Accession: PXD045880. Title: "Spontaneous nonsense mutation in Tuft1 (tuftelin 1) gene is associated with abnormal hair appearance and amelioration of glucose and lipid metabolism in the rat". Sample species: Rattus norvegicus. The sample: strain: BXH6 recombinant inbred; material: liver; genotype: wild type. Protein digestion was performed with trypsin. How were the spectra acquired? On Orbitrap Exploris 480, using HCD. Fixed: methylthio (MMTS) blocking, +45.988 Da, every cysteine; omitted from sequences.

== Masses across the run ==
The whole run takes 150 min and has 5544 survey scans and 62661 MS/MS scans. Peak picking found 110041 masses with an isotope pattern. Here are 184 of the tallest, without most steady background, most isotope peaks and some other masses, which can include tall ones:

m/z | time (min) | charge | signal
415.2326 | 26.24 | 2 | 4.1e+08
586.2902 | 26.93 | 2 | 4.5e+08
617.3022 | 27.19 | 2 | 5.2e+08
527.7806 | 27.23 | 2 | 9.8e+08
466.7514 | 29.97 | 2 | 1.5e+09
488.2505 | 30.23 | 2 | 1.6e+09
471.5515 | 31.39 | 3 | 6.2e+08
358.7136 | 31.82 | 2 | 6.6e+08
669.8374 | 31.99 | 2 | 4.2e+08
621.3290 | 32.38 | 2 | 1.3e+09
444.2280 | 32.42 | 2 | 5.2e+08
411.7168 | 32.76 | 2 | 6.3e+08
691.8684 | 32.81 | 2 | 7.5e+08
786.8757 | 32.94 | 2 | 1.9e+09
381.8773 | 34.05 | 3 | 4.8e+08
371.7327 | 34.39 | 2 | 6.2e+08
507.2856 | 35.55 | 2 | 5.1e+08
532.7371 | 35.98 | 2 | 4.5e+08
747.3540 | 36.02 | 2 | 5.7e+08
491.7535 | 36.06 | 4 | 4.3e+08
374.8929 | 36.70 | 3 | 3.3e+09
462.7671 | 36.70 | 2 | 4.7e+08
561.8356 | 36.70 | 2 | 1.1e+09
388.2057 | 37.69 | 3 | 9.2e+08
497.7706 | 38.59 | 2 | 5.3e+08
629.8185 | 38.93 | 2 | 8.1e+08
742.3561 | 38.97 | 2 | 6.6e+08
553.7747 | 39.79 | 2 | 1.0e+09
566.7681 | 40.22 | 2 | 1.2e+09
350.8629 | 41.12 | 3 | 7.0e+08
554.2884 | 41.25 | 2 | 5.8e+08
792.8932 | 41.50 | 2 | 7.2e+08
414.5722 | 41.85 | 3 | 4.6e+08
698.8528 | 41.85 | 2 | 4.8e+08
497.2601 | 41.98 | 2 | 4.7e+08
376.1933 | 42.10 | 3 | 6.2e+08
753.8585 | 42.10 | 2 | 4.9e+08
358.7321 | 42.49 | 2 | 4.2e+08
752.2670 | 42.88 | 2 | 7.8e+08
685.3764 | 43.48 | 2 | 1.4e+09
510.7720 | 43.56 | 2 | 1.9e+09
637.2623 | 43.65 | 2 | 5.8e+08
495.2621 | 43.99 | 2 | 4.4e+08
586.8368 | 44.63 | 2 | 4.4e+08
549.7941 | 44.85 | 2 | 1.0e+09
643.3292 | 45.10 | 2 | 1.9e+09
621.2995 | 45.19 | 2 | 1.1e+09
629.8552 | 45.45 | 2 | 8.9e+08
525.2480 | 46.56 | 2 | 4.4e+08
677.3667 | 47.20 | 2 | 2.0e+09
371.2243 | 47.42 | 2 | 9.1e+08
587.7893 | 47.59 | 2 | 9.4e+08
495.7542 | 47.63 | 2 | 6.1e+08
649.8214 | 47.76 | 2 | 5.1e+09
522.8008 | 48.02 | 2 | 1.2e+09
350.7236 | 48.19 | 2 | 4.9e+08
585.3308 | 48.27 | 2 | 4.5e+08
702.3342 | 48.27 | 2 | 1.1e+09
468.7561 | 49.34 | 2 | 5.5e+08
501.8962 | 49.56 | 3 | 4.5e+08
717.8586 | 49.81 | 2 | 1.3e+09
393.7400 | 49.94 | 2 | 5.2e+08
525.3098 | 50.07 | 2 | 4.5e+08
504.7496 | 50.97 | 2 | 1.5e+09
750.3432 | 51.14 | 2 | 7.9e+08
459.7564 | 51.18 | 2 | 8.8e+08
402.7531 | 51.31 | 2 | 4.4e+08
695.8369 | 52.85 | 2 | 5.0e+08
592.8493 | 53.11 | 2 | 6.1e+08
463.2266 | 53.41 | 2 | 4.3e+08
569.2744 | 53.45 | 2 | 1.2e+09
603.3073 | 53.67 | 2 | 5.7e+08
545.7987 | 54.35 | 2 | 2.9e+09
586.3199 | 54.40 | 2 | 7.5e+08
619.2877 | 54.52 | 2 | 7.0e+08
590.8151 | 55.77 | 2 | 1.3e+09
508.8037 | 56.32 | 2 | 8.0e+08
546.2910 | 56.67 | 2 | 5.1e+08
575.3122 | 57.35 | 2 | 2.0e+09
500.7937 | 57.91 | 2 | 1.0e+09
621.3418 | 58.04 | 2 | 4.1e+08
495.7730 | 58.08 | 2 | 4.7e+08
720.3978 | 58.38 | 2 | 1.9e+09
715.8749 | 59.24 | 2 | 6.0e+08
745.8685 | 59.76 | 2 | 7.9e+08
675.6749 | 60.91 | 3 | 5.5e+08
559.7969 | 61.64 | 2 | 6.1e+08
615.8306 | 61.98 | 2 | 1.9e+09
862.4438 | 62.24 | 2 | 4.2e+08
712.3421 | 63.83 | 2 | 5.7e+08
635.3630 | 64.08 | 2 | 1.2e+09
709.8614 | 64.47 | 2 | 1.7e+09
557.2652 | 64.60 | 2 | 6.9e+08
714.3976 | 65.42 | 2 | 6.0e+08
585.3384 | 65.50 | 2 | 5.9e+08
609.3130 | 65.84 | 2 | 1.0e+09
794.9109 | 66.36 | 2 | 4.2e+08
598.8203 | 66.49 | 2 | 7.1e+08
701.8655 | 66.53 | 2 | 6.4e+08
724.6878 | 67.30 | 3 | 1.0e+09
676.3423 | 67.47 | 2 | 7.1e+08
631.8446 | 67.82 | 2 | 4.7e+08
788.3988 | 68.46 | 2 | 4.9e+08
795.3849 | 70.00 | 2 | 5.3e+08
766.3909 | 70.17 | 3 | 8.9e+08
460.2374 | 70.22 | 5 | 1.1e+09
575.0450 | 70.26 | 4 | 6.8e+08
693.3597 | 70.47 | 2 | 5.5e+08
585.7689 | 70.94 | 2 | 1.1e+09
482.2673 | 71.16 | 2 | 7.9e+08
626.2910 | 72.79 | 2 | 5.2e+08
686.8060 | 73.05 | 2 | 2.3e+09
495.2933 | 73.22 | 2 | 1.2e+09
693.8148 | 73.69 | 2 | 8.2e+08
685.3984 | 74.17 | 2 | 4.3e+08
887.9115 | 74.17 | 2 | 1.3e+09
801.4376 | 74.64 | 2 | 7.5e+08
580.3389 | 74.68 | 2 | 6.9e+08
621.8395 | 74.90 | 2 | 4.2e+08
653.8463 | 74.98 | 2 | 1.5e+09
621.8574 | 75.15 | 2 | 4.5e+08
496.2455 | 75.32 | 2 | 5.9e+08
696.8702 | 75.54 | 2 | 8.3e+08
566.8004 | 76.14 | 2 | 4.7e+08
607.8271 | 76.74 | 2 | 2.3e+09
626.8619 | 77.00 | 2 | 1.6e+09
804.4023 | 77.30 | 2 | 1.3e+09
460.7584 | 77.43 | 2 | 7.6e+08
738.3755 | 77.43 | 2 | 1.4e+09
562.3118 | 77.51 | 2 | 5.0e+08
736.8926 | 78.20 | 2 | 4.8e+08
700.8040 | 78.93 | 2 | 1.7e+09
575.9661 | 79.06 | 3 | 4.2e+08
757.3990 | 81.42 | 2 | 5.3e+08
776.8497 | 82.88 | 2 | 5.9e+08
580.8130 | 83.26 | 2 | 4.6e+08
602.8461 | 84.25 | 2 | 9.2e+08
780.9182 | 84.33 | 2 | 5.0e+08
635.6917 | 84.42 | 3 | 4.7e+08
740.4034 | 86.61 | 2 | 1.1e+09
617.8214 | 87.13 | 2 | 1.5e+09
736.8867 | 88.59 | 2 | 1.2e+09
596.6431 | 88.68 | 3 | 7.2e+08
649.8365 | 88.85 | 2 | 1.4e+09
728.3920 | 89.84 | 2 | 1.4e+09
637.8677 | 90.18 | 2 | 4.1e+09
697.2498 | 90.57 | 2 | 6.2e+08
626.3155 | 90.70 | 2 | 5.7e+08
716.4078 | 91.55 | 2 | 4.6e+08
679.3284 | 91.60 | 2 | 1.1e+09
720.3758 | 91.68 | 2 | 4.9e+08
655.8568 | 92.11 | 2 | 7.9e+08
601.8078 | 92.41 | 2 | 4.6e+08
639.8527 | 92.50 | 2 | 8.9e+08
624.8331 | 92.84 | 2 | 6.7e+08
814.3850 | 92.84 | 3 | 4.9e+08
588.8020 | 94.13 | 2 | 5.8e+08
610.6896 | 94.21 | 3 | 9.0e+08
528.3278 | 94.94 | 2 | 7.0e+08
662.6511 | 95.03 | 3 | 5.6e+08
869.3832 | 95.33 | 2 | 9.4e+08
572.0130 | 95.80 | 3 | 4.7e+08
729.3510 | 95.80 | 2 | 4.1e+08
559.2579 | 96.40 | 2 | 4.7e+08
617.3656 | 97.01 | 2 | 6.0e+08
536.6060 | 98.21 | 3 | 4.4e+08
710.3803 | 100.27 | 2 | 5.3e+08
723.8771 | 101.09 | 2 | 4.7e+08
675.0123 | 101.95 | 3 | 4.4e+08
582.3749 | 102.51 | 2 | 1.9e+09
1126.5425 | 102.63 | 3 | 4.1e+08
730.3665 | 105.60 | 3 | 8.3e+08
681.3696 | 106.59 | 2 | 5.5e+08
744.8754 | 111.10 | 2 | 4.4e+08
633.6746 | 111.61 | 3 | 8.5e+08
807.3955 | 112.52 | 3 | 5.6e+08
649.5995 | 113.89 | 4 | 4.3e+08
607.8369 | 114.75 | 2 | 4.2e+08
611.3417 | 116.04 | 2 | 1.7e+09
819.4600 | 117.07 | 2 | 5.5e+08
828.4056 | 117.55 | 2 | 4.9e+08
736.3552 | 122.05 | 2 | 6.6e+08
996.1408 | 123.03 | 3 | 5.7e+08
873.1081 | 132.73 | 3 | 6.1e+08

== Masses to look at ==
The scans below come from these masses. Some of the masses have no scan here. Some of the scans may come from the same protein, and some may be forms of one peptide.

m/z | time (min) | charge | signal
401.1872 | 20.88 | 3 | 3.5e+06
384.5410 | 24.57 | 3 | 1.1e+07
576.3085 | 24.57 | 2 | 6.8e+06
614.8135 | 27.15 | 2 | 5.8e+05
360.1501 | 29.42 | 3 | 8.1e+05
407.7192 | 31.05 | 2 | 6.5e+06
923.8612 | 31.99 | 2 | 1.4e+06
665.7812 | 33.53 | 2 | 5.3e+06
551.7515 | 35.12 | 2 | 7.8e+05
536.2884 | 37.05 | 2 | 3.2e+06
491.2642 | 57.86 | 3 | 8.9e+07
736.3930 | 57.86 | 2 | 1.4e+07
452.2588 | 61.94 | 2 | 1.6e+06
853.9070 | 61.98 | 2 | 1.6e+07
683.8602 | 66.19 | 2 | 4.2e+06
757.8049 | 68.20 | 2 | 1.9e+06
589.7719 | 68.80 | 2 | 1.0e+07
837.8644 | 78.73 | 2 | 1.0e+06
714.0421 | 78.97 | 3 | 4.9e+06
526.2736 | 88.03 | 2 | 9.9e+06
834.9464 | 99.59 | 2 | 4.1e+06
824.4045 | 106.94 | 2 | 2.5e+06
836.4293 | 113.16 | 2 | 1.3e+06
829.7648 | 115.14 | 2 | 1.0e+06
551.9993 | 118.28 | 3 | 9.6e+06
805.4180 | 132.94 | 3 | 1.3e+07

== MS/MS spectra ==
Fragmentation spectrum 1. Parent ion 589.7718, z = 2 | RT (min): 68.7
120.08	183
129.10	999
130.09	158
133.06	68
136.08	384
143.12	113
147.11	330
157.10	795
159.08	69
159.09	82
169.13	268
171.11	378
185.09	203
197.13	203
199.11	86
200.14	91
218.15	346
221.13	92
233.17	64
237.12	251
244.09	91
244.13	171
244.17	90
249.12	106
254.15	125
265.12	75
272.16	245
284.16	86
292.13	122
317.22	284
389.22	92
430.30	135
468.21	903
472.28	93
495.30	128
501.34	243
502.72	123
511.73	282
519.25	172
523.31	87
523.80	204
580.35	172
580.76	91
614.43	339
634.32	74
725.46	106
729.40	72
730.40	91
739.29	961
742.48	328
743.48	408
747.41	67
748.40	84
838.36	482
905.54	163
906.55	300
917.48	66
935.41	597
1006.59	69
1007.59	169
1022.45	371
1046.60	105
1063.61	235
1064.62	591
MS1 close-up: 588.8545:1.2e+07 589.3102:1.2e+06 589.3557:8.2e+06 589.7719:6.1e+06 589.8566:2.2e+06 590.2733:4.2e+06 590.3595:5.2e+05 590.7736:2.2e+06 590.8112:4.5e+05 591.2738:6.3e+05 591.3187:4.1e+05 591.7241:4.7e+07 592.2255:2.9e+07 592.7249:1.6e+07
Possible sequences:
1) GVSPVCAGWEK [99%]
Protein: Cx9C motif-containing protein 4 (Cmc4, A6KNC3)
Annotated peaks:
129.10: a2
130.09: y1-NH3
147.11: y1
157.10: b2
159.09: Imm-W
169.13: PV-CO internal
185.09: SP internal
197.13: PV internal
244.13: b3
284.16: VSP internal
468.21: y8++
502.72: y9-H2O++
511.73: y9++
519.25: y4
580.76: precursor-H2O++
739.29: y6
838.36: y7
935.41: y8
1022.45: y9
Likely also present: IGTYQLAIVAK, 2+, precursor 588.86. Ions: b2 171.11, y2 218.15, b3 272.16, y3 317.22, y5 501.34, y6 614.43, y7 742.48, b7 747.41, y9 1006.59, y10 1063.61

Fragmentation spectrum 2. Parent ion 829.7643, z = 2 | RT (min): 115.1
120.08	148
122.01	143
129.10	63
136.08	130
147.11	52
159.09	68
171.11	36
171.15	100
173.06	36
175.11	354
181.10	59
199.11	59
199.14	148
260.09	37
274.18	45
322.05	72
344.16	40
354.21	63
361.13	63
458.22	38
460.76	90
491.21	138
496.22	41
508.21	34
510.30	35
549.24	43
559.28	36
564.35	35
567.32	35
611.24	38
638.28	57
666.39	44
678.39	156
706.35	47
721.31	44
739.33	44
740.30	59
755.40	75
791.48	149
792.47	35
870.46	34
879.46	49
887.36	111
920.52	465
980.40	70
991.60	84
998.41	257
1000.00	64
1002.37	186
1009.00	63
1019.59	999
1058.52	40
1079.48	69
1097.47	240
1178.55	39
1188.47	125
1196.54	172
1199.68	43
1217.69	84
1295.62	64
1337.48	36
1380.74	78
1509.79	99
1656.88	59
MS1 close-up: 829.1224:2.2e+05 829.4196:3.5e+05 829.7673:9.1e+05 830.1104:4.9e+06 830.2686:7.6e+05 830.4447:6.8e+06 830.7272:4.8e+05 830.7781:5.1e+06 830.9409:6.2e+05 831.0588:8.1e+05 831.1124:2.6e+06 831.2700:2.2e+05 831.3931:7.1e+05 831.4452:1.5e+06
Possible sequences:
1) GDCCWDFEDTCVK [90%]
Protein: Ectonucleotide pyrophosphatase/phosphodiesterase family member 3 (Enpp3, P97675)
Annotated peaks:
120.08: Imm-F
129.10: y1-H2O
147.11: y1
159.09: Imm-W
173.06: b2
322.05: b3
496.22: y4
611.24: y5
740.30: y6
887.36: y7
1002.37: y8
1188.47: y9
1337.48: y10

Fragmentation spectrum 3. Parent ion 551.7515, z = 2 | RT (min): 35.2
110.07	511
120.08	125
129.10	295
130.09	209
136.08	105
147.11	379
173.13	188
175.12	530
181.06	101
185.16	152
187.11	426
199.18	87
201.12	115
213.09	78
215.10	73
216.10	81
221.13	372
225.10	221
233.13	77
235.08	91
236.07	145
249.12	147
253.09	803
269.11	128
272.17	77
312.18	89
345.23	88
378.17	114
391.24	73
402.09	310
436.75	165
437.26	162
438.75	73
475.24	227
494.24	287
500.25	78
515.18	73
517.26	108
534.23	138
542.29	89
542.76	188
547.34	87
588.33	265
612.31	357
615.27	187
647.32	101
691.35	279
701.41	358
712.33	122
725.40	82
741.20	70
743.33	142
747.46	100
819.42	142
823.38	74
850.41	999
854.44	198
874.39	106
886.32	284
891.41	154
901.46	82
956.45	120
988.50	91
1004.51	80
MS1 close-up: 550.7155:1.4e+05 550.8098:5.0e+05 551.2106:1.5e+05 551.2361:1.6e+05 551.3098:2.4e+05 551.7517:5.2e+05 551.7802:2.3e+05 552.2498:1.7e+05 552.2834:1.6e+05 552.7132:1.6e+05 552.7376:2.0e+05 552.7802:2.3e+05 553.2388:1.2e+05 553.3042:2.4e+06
Possible sequences:
1) DHCLLYHR [99%]
Protein: Ectonucleotide pyrophosphatase/phosphodiesterase family member 3 (Enpp3, P97675)
Annotated peaks:
110.07: Imm-H
136.08: Imm-Y
175.12: y1
225.10: a2
235.08: b2-H2O
253.09: b2
312.18: y2
402.09: b3
475.24: y3
494.24: y7++
515.18: b4
588.33: y4
701.41: y5
850.41: y6

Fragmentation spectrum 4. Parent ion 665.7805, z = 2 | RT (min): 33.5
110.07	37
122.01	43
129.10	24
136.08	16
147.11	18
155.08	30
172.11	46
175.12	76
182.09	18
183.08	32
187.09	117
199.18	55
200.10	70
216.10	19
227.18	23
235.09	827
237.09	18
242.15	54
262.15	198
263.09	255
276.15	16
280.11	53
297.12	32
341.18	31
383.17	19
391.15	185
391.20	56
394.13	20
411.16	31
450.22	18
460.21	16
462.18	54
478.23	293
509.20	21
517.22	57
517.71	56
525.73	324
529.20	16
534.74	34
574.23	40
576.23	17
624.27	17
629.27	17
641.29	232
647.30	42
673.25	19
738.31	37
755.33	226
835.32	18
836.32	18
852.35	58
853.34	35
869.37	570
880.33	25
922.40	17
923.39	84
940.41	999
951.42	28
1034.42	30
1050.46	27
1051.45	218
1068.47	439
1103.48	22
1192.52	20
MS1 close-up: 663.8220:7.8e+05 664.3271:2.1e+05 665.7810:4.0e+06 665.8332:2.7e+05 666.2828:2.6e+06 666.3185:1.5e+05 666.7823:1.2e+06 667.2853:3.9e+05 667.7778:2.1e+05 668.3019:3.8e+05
Possible sequences:
1) CLQANNYSESR [99%]
Protein: Cx9C motif-containing protein 4 (Cmc4, A6KNC3)
Annotated peaks:
122.01: a1
136.08: Imm-Y
172.11: QA-CO internal
175.12: y1
200.10: QA internal
235.09: a2
242.15: LQ internal
262.15: y2
263.09: b2
391.15: b3
391.20: y3
460.21: y4-H2O
462.18: b4
478.23: y4
525.73: y9-H2O++
534.74: y9++
576.23: b5
624.27: y5-NH3
641.29: y5
673.25: b6-NH3
738.31: y6-NH3
755.33: y6
835.32: b7-H2O
836.32: b7-H2O 13C
852.35: y7-NH3
853.34: b7
869.37: y7
922.40: y8-H2O
923.39: y8-NH3
940.41: y8
1050.46: y9-H2O
1051.45: y9-NH3
1068.47: y9

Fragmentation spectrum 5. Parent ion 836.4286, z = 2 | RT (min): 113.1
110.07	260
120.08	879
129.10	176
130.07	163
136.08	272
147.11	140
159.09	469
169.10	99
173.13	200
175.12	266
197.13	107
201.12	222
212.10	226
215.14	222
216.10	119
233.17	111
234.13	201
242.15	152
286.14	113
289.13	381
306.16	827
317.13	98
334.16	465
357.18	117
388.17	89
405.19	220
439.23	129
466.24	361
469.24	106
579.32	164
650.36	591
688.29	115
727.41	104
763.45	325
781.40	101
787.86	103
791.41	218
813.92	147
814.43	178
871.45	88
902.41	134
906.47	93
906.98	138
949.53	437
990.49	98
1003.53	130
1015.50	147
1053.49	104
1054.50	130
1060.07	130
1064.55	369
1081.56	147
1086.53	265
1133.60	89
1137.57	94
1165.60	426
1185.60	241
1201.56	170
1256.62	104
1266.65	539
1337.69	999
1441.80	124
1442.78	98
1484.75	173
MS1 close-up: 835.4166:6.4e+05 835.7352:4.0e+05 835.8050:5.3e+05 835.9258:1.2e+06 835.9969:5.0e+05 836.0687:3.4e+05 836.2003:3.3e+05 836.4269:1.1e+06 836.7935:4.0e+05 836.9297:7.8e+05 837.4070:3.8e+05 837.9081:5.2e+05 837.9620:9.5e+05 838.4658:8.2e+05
Possible sequences:
1) TVNTAVALTLSCFGTK [90%]
Protein: Arginase-1 (Arg1, P07824)
Annotated peaks:
120.08: Imm-F
129.10: y1-H2O
147.11: y1
173.13: a2
201.12: b2
469.24: b5-H2O
902.41: y8
1015.50: y9
1086.53: y10
1185.60: y11
1256.62: y12
Likely also present: WFATTDWIAIYQR, 2+, precursor 835.92. Ions: y1 175.12, b2 334.16, b3 405.19, y3 466.24, y4 579.32, y5 650.36, y7 949.53, y8 1064.55, y9 1165.60, y10 1266.65, y11 1337.69, y12 1484.75

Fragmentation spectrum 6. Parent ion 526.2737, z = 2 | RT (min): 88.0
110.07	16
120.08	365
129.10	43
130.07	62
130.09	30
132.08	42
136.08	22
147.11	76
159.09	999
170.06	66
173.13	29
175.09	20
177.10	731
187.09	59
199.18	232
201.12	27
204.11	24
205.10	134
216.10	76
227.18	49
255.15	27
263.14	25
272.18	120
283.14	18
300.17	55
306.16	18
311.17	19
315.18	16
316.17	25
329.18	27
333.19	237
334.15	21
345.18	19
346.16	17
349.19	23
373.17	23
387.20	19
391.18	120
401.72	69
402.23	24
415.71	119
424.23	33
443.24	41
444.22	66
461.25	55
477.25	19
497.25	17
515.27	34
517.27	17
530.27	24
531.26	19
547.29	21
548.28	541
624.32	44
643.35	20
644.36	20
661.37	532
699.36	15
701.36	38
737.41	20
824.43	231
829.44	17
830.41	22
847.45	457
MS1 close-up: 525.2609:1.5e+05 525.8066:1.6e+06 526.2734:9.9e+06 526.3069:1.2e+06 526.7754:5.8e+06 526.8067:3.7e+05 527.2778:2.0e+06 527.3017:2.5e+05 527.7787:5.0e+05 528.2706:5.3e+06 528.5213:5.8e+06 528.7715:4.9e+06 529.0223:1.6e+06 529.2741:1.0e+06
Possible sequences:
1) GFWLSQWK [99%]
Protein: Enoyl-[acyl-carrier-protein] reductase, mitochondrial (Mecr, Q9Z311)
Annotated peaks:
120.08: Imm-F
129.10: y1-H2O
130.09: y1-NH3
147.11: y1
159.09: Imm-W
173.13: LS-CO internal
177.10: a2
187.09: b2-H2O
201.12: LS internal
205.10: b2
216.10: SQ internal
272.18: WL-CO internal
300.17: WL internal
311.17: LSQ-H2O internal
315.18: y2-H2O
316.17: y2-NH3
329.18: LSQ internal
333.19: y2
373.17: b3-H2O
387.20: WLS internal
391.18: b3
415.71: y6-NH3++
424.23: y6++
443.24: y3-H2O
444.22: y3-NH3
461.25: y3
517.27: precursor-H2O++
530.27: y4-H2O
548.28: y4
643.35: y5-H2O
661.37: y5
829.44: y6-H2O
847.45: y6
Likely also present: LISLFQAMK, 2+, precursor 525.81. Ions: b2 227.18, y3 349.19, y5 624.32, y6 737.41, y7 824.43

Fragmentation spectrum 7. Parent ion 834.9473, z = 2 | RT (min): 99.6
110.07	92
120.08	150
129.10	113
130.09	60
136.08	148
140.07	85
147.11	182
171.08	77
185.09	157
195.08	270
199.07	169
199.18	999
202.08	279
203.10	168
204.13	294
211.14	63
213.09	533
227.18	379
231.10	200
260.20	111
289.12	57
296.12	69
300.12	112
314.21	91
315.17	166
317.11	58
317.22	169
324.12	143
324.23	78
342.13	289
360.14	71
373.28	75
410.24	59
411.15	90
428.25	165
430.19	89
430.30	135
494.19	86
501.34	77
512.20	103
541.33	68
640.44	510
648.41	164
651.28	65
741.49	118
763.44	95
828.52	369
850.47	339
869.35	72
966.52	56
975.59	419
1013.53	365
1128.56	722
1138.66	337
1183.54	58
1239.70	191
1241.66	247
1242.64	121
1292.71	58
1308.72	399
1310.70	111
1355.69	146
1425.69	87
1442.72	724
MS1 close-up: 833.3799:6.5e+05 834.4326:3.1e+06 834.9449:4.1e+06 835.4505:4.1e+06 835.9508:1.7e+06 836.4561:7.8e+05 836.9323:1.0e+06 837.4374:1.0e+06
Possible sequences:
1) IISNLDYSDFQIIK [99%]
Protein: acylphosphatase (Acyp1, A0A0G2K899)
Annotated peaks:
120.08: Imm-F
129.10: y1-H2O
130.09: y1-NH3
136.08: Imm-Y
147.11: y1
199.18: a2
202.08: SN internal
227.18: b2
260.20: y2
314.21: b3
315.17: ISN internal
373.28: y3
410.24: b4-H2O
428.25: b4
430.19: SNLD internal
501.34: y4
541.33: b5
648.41: y5
763.44: y6
850.47: y7
1013.53: y8
1128.56: y9
1355.69: y11
1425.69: y12-NH3
1442.72: y12

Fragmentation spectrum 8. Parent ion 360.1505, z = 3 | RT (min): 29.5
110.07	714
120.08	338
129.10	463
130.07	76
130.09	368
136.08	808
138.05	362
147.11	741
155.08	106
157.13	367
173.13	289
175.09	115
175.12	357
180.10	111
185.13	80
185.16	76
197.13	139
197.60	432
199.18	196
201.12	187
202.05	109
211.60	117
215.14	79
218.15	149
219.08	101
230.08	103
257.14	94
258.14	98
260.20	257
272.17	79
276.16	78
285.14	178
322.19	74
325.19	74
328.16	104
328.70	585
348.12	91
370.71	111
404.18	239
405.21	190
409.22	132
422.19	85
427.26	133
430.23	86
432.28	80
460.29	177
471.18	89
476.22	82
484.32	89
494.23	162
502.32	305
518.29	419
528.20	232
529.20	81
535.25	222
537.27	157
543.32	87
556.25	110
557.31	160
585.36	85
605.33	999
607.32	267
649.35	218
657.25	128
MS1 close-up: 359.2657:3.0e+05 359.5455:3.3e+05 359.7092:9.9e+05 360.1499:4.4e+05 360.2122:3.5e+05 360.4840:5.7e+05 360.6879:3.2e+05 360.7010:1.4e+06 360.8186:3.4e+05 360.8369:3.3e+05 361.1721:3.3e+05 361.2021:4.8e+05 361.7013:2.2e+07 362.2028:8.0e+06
Possible sequences:
1) HFHEGCFR [99%]
Protein: Four and a half LIM domains 3 (Fhl3, A0A8I6A1C9)
Annotated peaks:
110.07: Imm-H
120.08: Imm-F
175.12: y1
211.60: b3++
257.14: a2
285.14: b2
322.19: y2
404.18: b3-H2O
422.19: b3
471.18: y3
528.20: y4
657.25: y5

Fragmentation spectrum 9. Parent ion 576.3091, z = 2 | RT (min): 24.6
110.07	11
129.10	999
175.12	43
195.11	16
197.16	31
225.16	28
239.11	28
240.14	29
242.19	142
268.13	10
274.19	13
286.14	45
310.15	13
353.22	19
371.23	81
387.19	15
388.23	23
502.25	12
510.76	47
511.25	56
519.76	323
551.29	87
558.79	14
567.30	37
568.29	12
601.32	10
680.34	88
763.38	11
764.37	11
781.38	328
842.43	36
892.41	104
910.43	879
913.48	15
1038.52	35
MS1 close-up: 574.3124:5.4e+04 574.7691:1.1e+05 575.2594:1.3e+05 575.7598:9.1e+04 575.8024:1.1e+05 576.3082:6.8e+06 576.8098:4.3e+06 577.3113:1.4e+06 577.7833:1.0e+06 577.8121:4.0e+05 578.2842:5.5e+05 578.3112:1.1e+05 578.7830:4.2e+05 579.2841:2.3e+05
Possible sequences:
1) LKETEYNVR [99%]
Protein: Arginase-1 (Arg1, P07824)
Annotated peaks:
175.12: y1
225.16: b2-NH3
242.19: b2
274.19: y2
353.22: b3-H2O
371.23: b3
388.23: y3
510.76: y8-H2O++
511.25: y8-NH3++
519.76: y8++
551.29: y4
567.30: precursor-H2O++
601.32: b5
680.34: y5
763.38: y6-H2O
781.38: y6
892.41: y7-H2O
910.43: y7
1038.52: y8

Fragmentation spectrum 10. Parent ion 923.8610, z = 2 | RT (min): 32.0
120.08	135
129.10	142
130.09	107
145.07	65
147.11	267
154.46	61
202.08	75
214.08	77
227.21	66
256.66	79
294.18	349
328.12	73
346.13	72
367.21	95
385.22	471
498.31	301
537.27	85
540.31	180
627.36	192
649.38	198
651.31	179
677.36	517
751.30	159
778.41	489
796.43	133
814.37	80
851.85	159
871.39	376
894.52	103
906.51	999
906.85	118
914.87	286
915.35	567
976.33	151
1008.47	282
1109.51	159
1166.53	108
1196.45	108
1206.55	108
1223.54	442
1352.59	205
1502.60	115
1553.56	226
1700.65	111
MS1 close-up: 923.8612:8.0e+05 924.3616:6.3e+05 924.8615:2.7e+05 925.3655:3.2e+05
Possible sequences:
1) GSSNCEGGTHGYNNEFK [99%]
Protein: Ectonucleotide pyrophosphatase/phosphodiesterase family member 3 (Enpp3, P97675)
Annotated peaks:
120.08: Imm-F
129.10: y1-H2O
130.09: y1-NH3
147.11: y1
202.08: SN internal
214.08: b3-H2O
294.18: y2
328.12: b4-H2O
346.13: b4
537.27: y4
651.31: y5
751.30: y13++
814.37: y6
851.85: y15++
871.39: y7
914.87: precursor-H2O++
915.35: precursor-NH3++
976.33: b10
1008.47: y8
1109.51: y9
1166.53: y10
1223.54: y11
1352.59: y12
1553.56: b15
1700.65: b16

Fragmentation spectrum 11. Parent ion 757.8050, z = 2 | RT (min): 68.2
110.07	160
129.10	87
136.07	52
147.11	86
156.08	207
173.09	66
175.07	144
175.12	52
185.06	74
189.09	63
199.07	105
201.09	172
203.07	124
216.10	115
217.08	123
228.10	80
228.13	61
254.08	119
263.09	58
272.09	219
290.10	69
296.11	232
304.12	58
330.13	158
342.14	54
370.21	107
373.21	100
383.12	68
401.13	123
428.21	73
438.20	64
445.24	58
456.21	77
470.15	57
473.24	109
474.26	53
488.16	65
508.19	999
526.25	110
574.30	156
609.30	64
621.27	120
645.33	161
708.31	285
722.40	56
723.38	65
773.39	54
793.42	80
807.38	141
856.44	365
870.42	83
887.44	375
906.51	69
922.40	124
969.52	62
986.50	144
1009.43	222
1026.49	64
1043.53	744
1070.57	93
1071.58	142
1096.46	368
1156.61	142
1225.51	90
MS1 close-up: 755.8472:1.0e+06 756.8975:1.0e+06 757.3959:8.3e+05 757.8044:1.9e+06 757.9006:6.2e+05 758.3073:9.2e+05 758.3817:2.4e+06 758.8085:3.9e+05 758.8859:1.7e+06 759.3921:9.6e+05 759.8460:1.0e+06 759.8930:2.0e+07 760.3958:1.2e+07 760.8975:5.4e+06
Possible sequences:
1) DSSESSDVSLPDCK [99%]
Protein: A1k (RT1-A1k, Q9QYP9) (or a close relative)
Annotated peaks:
129.10: y1-H2O
147.11: y1
175.07: a2
185.06: b2-H2O
203.07: b2
272.09: b3-H2O
290.10: b3
296.11: y2
304.12: SSE internal
401.13: b4-H2O
488.16: b5-H2O
508.19: y4
621.27: y5
708.31: y6
807.38: y7
922.40: y8
1009.43: y9
1096.46: y10
1225.51: y11
Likely also present: AEEITIPADVTPEK, 2+, precursor 756.90. Ions: b2 201.09, b3 330.13, y3 373.21, y4 474.26, y8 856.44, y9 969.52, y10 1070.57

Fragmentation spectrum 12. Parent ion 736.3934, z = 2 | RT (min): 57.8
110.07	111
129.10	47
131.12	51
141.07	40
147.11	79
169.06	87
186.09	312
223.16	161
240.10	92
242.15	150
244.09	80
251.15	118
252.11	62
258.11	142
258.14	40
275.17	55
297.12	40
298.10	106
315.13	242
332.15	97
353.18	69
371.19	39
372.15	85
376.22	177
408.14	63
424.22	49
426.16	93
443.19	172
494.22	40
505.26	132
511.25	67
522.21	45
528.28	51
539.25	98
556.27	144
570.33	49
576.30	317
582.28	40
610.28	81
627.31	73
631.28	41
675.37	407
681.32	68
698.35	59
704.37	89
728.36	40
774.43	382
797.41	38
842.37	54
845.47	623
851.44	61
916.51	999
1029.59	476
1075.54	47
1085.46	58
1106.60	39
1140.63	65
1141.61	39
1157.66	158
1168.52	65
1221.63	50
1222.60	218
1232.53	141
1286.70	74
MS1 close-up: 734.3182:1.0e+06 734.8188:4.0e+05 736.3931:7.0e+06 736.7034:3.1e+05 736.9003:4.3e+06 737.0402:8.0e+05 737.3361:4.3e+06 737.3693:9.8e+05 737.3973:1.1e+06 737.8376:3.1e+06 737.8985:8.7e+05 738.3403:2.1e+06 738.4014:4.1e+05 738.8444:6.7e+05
Possible sequences:
1) ANEQLAAVVAETQK [99%]
Protein: Arginase-1 (Arg1, P07824)
Annotated peaks:
129.10: y1-H2O
147.11: y1
169.06: b2-NH3
186.09: b2
240.10: EQ-H2O internal
242.15: QL internal
244.09: NE internal
258.11: EQ internal
258.14: y2-NH3
275.17: y2
297.12: b3-H2O
298.10: b3-NH3
315.13: b3
353.18: EQL-H2O internal
371.19: EQL internal
372.15: NEQ internal
376.22: y3
426.16: b4-NH3
443.19: b4
505.26: y4
528.28: a5
539.25: b5-NH3
556.27: b5
570.33: y11-H2O++
576.30: y5
610.28: b6-NH3
627.31: b6
675.37: y6
681.32: b7-NH3
698.35: b7
774.43: y7
797.41: b8
845.47: y8
916.51: y9
1029.59: y10
1140.63: y11-NH3
1157.66: y11
1286.70: y12

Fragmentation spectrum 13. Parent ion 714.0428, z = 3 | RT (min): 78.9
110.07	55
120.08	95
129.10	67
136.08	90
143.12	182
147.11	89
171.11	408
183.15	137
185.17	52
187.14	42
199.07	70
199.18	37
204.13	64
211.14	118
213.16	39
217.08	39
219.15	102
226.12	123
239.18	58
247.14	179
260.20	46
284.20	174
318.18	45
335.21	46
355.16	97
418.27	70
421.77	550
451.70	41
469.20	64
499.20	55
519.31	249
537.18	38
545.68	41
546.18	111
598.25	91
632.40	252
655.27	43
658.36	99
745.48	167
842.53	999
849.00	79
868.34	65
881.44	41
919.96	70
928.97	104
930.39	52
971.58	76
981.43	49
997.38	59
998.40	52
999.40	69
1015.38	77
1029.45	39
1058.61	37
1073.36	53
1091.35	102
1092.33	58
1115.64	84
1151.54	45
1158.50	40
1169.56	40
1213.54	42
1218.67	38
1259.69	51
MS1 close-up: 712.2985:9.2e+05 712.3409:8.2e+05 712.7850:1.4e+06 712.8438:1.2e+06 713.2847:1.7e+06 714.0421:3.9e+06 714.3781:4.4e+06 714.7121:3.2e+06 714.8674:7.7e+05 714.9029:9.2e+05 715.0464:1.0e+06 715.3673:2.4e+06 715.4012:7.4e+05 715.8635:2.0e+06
Possible sequences:
1) AVLPQENEGSGSEPLITGTLK [99%]
Protein: Protein AMBP (Ambp, Q64240)
Annotated peaks:
129.10: y1-H2O
143.12: a2
147.11: y1
171.11: b2
183.15: LP-CO internal
185.17: VL-CO internal
199.07: SE-H2O internal
211.14: LP internal
213.16: VL internal
217.08: SE internal
226.12: PQ internal
260.20: y2
284.20: b3
355.16: PQE internal
418.27: y4
421.77: y8++
519.31: y5
598.25: PQENE internal
632.40: y6
655.27: PQENEG internal
745.48: y7
842.53: y8
881.44: b8
919.96: y18-H2O++
928.97: y18++
971.58: y9
1058.61: y10
1115.64: y11
1151.54: b12-H2O
1169.56: b12
1259.69: y13

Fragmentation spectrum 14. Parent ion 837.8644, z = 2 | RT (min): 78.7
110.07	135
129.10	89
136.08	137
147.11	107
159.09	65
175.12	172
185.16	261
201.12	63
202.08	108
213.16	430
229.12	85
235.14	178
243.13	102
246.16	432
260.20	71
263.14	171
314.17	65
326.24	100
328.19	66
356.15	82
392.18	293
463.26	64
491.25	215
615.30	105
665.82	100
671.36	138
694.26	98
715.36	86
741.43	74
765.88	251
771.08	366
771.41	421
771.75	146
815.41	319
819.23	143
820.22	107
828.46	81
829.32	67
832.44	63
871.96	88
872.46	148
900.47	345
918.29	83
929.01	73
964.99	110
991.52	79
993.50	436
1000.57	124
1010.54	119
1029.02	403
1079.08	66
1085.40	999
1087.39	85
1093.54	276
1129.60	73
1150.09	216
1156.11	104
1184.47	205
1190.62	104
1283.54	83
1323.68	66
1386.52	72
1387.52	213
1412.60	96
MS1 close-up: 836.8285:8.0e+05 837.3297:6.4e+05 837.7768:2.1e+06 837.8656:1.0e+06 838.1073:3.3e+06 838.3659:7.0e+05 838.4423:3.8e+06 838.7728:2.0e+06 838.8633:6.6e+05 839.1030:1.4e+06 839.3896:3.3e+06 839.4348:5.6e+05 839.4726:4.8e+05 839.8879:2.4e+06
Possible sequences:
1) YVEVVPCSTEEMSR [90%]
Protein: Epithelial splicing regulatory protein 2 (Esrp2, B2RYJ8)
Annotated peaks:
136.08: Imm-Y
175.12: y1
235.14: a2
263.14: b2
328.19: VEV internal
392.18: b3
463.26: a4
491.25: b4
1085.40: y9
1184.47: y10
1283.54: y11
1412.60: y12

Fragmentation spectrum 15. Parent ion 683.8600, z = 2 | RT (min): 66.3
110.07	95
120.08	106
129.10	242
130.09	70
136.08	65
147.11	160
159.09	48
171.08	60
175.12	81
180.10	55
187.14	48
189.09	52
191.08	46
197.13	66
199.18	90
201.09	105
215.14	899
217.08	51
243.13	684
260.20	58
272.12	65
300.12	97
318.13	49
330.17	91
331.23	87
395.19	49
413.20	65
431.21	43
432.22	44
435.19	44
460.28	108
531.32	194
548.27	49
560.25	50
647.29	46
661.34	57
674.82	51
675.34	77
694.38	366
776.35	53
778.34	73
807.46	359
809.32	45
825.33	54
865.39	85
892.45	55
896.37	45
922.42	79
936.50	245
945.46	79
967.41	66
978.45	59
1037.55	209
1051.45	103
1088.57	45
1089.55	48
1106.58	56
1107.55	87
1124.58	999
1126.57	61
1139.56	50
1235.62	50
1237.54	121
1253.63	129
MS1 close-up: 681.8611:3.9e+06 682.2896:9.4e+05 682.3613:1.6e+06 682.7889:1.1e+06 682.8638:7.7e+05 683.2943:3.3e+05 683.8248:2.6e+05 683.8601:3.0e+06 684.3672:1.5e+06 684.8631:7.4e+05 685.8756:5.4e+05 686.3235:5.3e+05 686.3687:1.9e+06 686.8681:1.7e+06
Possible sequences:
1) LESTELYAEAIK [99%]
Protein: Large ribosomal subunit protein mL40 (Mrpl40, P83565)
Annotated peaks:
129.10: y1-H2O
130.09: y1-NH3
136.08: Imm-Y
147.11: y1
171.08: ST-H2O internal
189.09: ST internal
201.09: AE internal
215.14: a2
217.08: ES internal
243.13: b2
260.20: y2
272.12: AEA internal
300.12: EST-H2O internal
318.13: EST internal
330.17: b3
331.23: y3
413.20: b4-H2O
431.21: b4
435.19: YAEA internal
460.28: y4
531.32: y5
560.25: b5
694.38: y6
807.46: y7
936.50: y8
1037.55: y9
1106.58: y10-H2O
1107.55: y10-NH3
1124.58: y10
1235.62: y11-H2O
1253.63: y11

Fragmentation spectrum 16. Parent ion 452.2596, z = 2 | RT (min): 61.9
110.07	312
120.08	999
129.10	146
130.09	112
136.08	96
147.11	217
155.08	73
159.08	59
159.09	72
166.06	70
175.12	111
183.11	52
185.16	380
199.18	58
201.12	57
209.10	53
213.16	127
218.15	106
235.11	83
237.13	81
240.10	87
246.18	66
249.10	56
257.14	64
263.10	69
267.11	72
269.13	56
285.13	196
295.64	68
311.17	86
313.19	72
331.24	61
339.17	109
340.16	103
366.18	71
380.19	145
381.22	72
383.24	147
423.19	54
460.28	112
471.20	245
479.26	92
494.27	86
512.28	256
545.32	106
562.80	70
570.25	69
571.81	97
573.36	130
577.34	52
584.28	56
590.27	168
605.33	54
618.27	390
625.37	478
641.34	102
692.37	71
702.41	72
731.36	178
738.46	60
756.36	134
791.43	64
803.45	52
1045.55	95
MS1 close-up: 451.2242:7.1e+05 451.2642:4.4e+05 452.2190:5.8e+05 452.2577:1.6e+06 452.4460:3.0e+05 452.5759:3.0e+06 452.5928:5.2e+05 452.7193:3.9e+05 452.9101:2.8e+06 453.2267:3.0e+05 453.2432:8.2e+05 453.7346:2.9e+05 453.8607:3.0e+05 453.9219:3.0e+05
Possible sequences:
1) QTTIELAK [85%]
Annotated peaks:
129.10: y1-H2O
130.09: y1-NH3
147.11: y1
201.12: y2-NH3
218.15: y2
331.24: y3
460.28: y4
573.36: y5
Likely also present: FHADFLLEHVK, 3+, precursor 452.58. Ions: y2 246.18, b2 285.13, y3 383.24, b4 471.20, y4 512.28, b5 618.27, y5 625.37, b6 731.36, y6 738.46

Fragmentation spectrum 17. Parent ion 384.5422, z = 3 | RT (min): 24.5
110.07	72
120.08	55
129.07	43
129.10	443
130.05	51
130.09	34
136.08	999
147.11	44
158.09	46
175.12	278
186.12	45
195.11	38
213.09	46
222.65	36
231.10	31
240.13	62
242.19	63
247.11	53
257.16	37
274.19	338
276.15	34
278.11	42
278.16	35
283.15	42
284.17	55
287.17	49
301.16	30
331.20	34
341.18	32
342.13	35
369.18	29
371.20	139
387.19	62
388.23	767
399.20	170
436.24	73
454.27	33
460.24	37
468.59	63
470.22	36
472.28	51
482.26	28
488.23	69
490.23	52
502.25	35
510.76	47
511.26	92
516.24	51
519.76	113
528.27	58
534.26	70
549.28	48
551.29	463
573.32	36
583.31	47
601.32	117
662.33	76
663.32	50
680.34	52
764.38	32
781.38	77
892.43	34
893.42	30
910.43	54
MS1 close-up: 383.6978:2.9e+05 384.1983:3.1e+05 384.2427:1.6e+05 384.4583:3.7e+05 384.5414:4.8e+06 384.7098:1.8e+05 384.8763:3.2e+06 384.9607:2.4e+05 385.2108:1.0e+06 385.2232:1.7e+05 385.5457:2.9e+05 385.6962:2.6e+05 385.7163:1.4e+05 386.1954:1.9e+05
Same neutral mass as scan 9, in a different charge state and at about the same time. The peaks in common include scan 9's y1, y2, y3, y4, y5, y6, y7 and y8++.
Possible sequences:
1) LKETEYNVR [99%]
Protein: Arginase-1 (Arg1, P07824)
Annotated peaks:
136.08: Imm-Y
158.09: y1-NH3
175.12: y1
213.09: ET-H2O internal
231.10: ET internal
242.19: b2
257.16: y2-NH3
274.19: y2
276.15: y4++
278.11: YN internal
301.16: b5++
371.20: y3-NH3
388.23: y3
454.27: b4-H2O
472.28: b4
488.23: KETE internal
510.76: y8-H2O++
511.26: y8-NH3++
519.76: y8++
534.26: y4-NH3
551.29: y4
573.32: a5
583.31: b5-H2O
601.32: b5
662.33: y5-H2O
663.32: y5-NH3
680.34: y5
764.38: b6
781.38: y6
892.43: y7-H2O
910.43: y7

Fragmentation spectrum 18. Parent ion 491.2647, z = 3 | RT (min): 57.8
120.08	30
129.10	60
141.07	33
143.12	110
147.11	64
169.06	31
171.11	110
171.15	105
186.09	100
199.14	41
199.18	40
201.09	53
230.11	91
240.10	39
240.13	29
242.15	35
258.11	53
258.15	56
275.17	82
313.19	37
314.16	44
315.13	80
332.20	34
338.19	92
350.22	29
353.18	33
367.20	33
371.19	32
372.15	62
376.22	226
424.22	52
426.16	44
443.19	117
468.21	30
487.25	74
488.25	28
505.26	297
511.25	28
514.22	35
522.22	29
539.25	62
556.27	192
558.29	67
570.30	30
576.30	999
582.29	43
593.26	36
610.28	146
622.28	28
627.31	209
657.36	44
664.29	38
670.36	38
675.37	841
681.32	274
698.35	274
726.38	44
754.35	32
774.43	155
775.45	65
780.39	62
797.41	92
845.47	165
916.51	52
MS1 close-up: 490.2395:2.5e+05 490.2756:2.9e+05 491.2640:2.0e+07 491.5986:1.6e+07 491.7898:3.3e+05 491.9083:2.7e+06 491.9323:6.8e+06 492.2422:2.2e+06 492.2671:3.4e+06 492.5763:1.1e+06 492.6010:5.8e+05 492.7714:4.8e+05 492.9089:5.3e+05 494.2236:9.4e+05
The same neutral mass as scan 12, at another charge and at about the same time. Recurring here: scan 12's y2, y3, y4, y5, y6, y7, y8 and y9.
Possible sequences:
1) ANEQLAAVVAETQK [99%]
Protein: Arginase-1 (Arg1, P07824)
Annotated peaks:
129.10: y1-H2O
143.12: AV-CO internal
147.11: y1
169.06: b2-NH3
171.11: AV internal
171.15: VV-CO internal
186.09: b2
199.14: VV internal
201.09: AE internal
230.11: TQ internal
240.10: EQ-H2O internal
242.15: QL internal
258.11: EQ internal
258.15: y2-NH3
275.17: y2
313.19: QLA internal
315.13: b3
338.19: y6++
353.18: EQL-H2O internal
371.19: EQL internal
372.15: NEQ internal
376.22: y3
426.16: b4-NH3
443.19: b4
487.25: y4-H2O
505.26: y4
539.25: b5-NH3
556.27: b5
558.29: y5-H2O
576.30: y5
610.28: b6-NH3
627.31: b6
675.37: y6
681.32: b7-NH3
698.35: b7
774.43: y7
780.39: b8-NH3
797.41: b8
845.47: y8
916.51: y9

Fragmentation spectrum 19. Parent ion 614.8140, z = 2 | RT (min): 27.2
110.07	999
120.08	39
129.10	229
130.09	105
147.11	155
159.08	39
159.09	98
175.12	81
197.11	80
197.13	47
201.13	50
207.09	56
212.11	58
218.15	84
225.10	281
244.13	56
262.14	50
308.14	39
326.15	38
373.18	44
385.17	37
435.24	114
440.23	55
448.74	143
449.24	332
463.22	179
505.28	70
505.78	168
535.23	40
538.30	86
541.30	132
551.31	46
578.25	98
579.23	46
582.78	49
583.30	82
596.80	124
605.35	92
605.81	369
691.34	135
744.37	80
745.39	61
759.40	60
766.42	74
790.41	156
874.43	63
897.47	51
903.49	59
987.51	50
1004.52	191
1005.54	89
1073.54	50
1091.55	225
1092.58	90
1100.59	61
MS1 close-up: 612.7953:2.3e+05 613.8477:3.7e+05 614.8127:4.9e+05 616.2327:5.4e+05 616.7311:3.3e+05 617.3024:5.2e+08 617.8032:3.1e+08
Possible sequences:
1) HSTIVLDSNDK [99%]
Protein: Rho GTPase-activating protein 12 (Arhgap12, A0A8I6AN18)
Annotated peaks:
110.07: Imm-H
129.10: y1-H2O
130.09: y1-NH3
147.11: y1
197.11: a2
207.09: b2-H2O
225.10: b2
244.13: y2-H2O
262.14: y2
308.14: b3-H2O
326.15: b3
463.22: y4
538.30: b5
578.25: y5
605.81: precursor-H2O++
691.34: y6
766.42: b7
790.41: y7
903.49: y8
987.51: y9-NH3
1004.52: y9
1073.54: y10-H2O
1091.55: y10

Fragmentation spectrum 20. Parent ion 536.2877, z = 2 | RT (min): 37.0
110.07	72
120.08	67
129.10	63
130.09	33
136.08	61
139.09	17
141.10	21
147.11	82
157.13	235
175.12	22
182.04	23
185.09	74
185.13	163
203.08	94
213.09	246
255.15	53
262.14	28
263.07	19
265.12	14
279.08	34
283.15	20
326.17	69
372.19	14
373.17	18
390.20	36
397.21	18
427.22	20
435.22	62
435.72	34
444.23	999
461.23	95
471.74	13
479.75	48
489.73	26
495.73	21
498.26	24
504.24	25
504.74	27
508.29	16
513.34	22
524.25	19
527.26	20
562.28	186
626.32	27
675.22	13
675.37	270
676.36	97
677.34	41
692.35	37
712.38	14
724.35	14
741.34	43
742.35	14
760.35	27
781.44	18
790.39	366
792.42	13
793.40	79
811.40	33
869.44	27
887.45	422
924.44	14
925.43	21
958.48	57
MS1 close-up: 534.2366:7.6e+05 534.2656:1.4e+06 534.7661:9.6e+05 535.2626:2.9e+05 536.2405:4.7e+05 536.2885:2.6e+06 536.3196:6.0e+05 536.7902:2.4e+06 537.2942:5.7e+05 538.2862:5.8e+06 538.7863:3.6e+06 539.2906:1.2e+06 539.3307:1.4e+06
Possible sequences:
1) IAPDLTAQDK [99%]
Protein: Dihydroorotate dehydrogenase (quinone), mitochondrial (Dhodh, Q63707)
Annotated peaks:
129.10: y1-H2O
130.09: y1-NH3
147.11: y1
157.13: a2
185.09: PD-CO internal
185.13: b2
213.09: PD internal
262.14: y2
326.17: PDL internal
372.19: y3-H2O
373.17: y3-NH3
390.20: y3
397.21: b4
427.22: PDLT internal
435.22: y8-H2O++
435.72: y8-NH3++
444.23: y8++
461.23: y4
479.75: y9++
498.26: PDLTA internal
562.28: y5
675.37: y6
790.39: y7
792.42: b8-H2O
869.44: y8-H2O
887.45: y8
958.48: y9

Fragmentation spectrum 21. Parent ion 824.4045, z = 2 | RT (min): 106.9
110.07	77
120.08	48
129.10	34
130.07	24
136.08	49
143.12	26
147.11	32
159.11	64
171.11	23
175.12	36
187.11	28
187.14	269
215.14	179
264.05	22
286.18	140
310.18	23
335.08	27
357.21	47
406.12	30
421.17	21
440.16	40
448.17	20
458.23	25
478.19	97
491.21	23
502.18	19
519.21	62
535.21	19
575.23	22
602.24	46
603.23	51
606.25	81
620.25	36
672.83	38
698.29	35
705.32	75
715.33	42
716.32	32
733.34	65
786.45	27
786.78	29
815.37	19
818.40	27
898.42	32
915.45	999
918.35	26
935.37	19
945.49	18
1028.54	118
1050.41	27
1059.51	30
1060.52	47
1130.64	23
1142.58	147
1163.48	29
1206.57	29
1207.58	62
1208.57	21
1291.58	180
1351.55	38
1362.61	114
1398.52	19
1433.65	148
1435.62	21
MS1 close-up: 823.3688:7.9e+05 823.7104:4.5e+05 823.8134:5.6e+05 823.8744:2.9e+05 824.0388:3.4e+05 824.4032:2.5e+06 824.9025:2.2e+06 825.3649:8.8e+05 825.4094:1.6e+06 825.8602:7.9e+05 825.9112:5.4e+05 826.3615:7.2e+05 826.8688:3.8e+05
Possible sequences:
1) TIAACNLPIVQGPCR [90%]
Protein: Protein AMBP (Ambp, Q64240)
Annotated peaks:
175.12: y1
187.14: a2
215.14: b2
264.05: CN internal
286.18: b3
335.08: ACN internal
357.21: b4
406.12: AACN internal
421.17: y3
448.17: ACNL internal
458.23: y8++
478.19: y4
602.24: b6-H2O
603.23: b6-NH3
606.25: y5
620.25: b6
705.32: y6
715.33: b7-H2O
733.34: b7
818.40: y7
898.42: y8-NH3
915.45: y8
1028.54: y9
1142.58: y10
1291.58: y11
1362.61: y12
1433.65: y13

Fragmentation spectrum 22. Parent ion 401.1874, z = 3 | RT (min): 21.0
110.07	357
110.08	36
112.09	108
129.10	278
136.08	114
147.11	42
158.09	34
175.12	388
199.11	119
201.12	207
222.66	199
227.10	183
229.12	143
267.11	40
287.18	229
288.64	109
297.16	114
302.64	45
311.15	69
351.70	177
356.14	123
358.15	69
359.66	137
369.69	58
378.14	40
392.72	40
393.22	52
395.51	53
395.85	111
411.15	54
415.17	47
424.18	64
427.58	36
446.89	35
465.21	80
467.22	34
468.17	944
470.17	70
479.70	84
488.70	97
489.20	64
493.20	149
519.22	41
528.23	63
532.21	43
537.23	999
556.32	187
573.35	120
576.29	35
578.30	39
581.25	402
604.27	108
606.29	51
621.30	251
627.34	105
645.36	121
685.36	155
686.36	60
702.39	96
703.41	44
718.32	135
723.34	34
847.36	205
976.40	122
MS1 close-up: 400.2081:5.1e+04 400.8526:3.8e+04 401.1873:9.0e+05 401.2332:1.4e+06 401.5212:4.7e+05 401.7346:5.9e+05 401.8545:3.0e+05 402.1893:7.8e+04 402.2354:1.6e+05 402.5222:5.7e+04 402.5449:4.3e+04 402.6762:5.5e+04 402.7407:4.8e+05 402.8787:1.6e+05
Possible sequences:
1) KPEEHIGSCR [99%]
Protein: Ectonucleotide pyrophosphatase/phosphodiesterase family member 3 (Enpp3, P97675)
Annotated peaks:
110.07: Imm-H
112.09: Imm-R-NH3
158.09: y1-NH3
175.12: y1
199.11: PE-CO internal
227.10: PE internal
267.11: EH internal
302.64: b5-NH3++
311.15: b5++
356.14: PEE internal
359.66: y6++
395.51: precursor-NH3+++
411.15: y3
415.17: y7-H2O++
424.18: y7++
467.22: b4-NH3
468.17: y4
479.70: y8-H2O++
488.70: y8++
493.20: PEEH internal
528.23: y9-H2O++
537.23: y9++
581.25: y5
604.27: b5-NH3
606.29: PEEHI internal
621.30: b5
718.32: y6
847.36: y7
976.40: y8

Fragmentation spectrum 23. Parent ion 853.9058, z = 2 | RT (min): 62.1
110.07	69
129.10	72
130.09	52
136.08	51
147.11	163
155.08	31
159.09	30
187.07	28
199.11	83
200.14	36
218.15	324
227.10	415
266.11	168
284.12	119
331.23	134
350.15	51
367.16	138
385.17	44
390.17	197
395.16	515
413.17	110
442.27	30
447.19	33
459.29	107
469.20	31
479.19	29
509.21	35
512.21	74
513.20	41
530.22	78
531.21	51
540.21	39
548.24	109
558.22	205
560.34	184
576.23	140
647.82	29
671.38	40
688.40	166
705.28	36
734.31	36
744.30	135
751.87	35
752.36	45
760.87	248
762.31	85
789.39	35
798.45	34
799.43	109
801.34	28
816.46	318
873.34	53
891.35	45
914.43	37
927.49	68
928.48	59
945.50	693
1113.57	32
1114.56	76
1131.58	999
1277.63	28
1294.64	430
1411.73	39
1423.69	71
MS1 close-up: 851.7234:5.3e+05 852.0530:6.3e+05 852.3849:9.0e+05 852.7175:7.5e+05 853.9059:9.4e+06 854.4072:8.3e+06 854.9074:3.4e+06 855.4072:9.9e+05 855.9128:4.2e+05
Possible sequences:
1) EGPEYWEQQTQIAK [99%]
Protein: A1k (RT1-A1k, Q9QYP9)
Annotated peaks:
129.10: y1-H2O
130.09: y1-NH3
136.08: Imm-Y
147.11: y1
155.08: GP internal
159.09: Imm-W
187.07: b2
199.11: PE-CO internal
200.14: y2-H2O
218.15: y2
227.10: PE internal
266.11: b3-H2O
284.12: b3
331.23: y3
385.17: a4
390.17: PEY internal
395.16: b4-H2O
413.17: b4
442.27: y4-NH3
447.19: GPEY internal
459.29: y4
479.19: EYW internal
548.24: a5
558.22: b5-H2O
560.34: y5
576.23: b5
647.82: y10++
671.38: y6-NH3
688.40: y6
705.28: PEYWE internal
734.31: a6
744.30: b6-H2O
751.87: y12-H2O++
752.36: y12-NH3++
760.87: y12++
762.31: b6
789.39: y13++
798.45: y7-H2O
799.43: y7-NH3
816.46: y7
873.34: b7-H2O
891.35: b7
927.49: y8-H2O
928.48: y8-NH3
945.50: y8
1113.57: y9-H2O
1114.56: y9-NH3
1131.58: y9
1294.64: y10
1423.69: y11

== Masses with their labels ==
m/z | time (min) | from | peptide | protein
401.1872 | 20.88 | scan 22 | KPEEHIGSCR | Enpp3
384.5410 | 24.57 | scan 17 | LKETEYNVR | Arg1
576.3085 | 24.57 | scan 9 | LKETEYNVR | Arg1
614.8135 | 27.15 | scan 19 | HSTIVLDSNDK | Arhgap12
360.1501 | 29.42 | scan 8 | HFHEGCFR | Fhl3
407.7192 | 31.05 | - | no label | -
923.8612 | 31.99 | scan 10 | GSSNCEGGTHGYNNEFK | Enpp3
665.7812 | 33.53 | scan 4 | CLQANNYSESR | Cmc4
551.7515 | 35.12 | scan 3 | DHCLLYHR | Enpp3
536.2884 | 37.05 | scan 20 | IAPDLTAQDK | Dhodh
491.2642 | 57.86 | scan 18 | ANEQLAAVVAETQK | Arg1
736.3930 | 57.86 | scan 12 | ANEQLAAVVAETQK | Arg1
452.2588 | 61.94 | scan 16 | QTTIELAK | -
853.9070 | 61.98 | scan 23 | EGPEYWEQQTQIAK | RT1-A1k
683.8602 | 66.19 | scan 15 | LESTELYAEAIK | Mrpl40
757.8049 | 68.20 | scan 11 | DSSESSDVSLPDCK | RT1-A1k (or a close relative)
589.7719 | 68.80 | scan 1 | GVSPVCAGWEK | Cmc4
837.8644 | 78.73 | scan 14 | YVEVVPCSTEEMSR | Esrp2
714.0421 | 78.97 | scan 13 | AVLPQENEGSGSEPLITGTLK | Ambp
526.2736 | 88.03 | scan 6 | GFWLSQWK | Mecr
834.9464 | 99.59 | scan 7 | IISNLDYSDFQIIK | Acyp1
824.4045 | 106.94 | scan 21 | TIAACNLPIVQGPCR | Ambp
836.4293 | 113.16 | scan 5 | TVNTAVALTLSCFGTK | Arg1
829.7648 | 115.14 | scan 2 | GDCCWDFEDTCVK | Enpp3
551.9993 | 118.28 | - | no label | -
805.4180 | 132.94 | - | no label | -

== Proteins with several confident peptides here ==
- Scans 1 and 4: 2 peptides of Cx9C motif-containing protein 4 (Cmc4, A6KNC3). These scans cover residues 17-27 and 45-55 of its 68 residues.
- Scans 2, 3, 10 and 22: 4 peptides of Ectonucleotide pyrophosphatase/phosphodiesterase family member 3 (Enpp3, P97675). These scans cover residues 47-56, 80-92, 474-490 and 621-628 of its 875 residues.
- Scans 5, 9, 12, 17 and 18: 3 peptides of Arginase-1 (Arg1, P07824). These scans cover residues 40-48, 76-89 and 292-307 of its 323 residues.
- Scans 11 and 23: 2 peptides of A1k (RT1-A1k, Q9QYP9). These scans cover residues 55-68 and 331-344 of its 345 residues. 1 of the peptides could also come from a close relative.
- Scans 13 and 21: 2 peptides of Protein AMBP (Ambp, Q64240). These scans cover residues 205-225 and 282-296 of its 349 residues.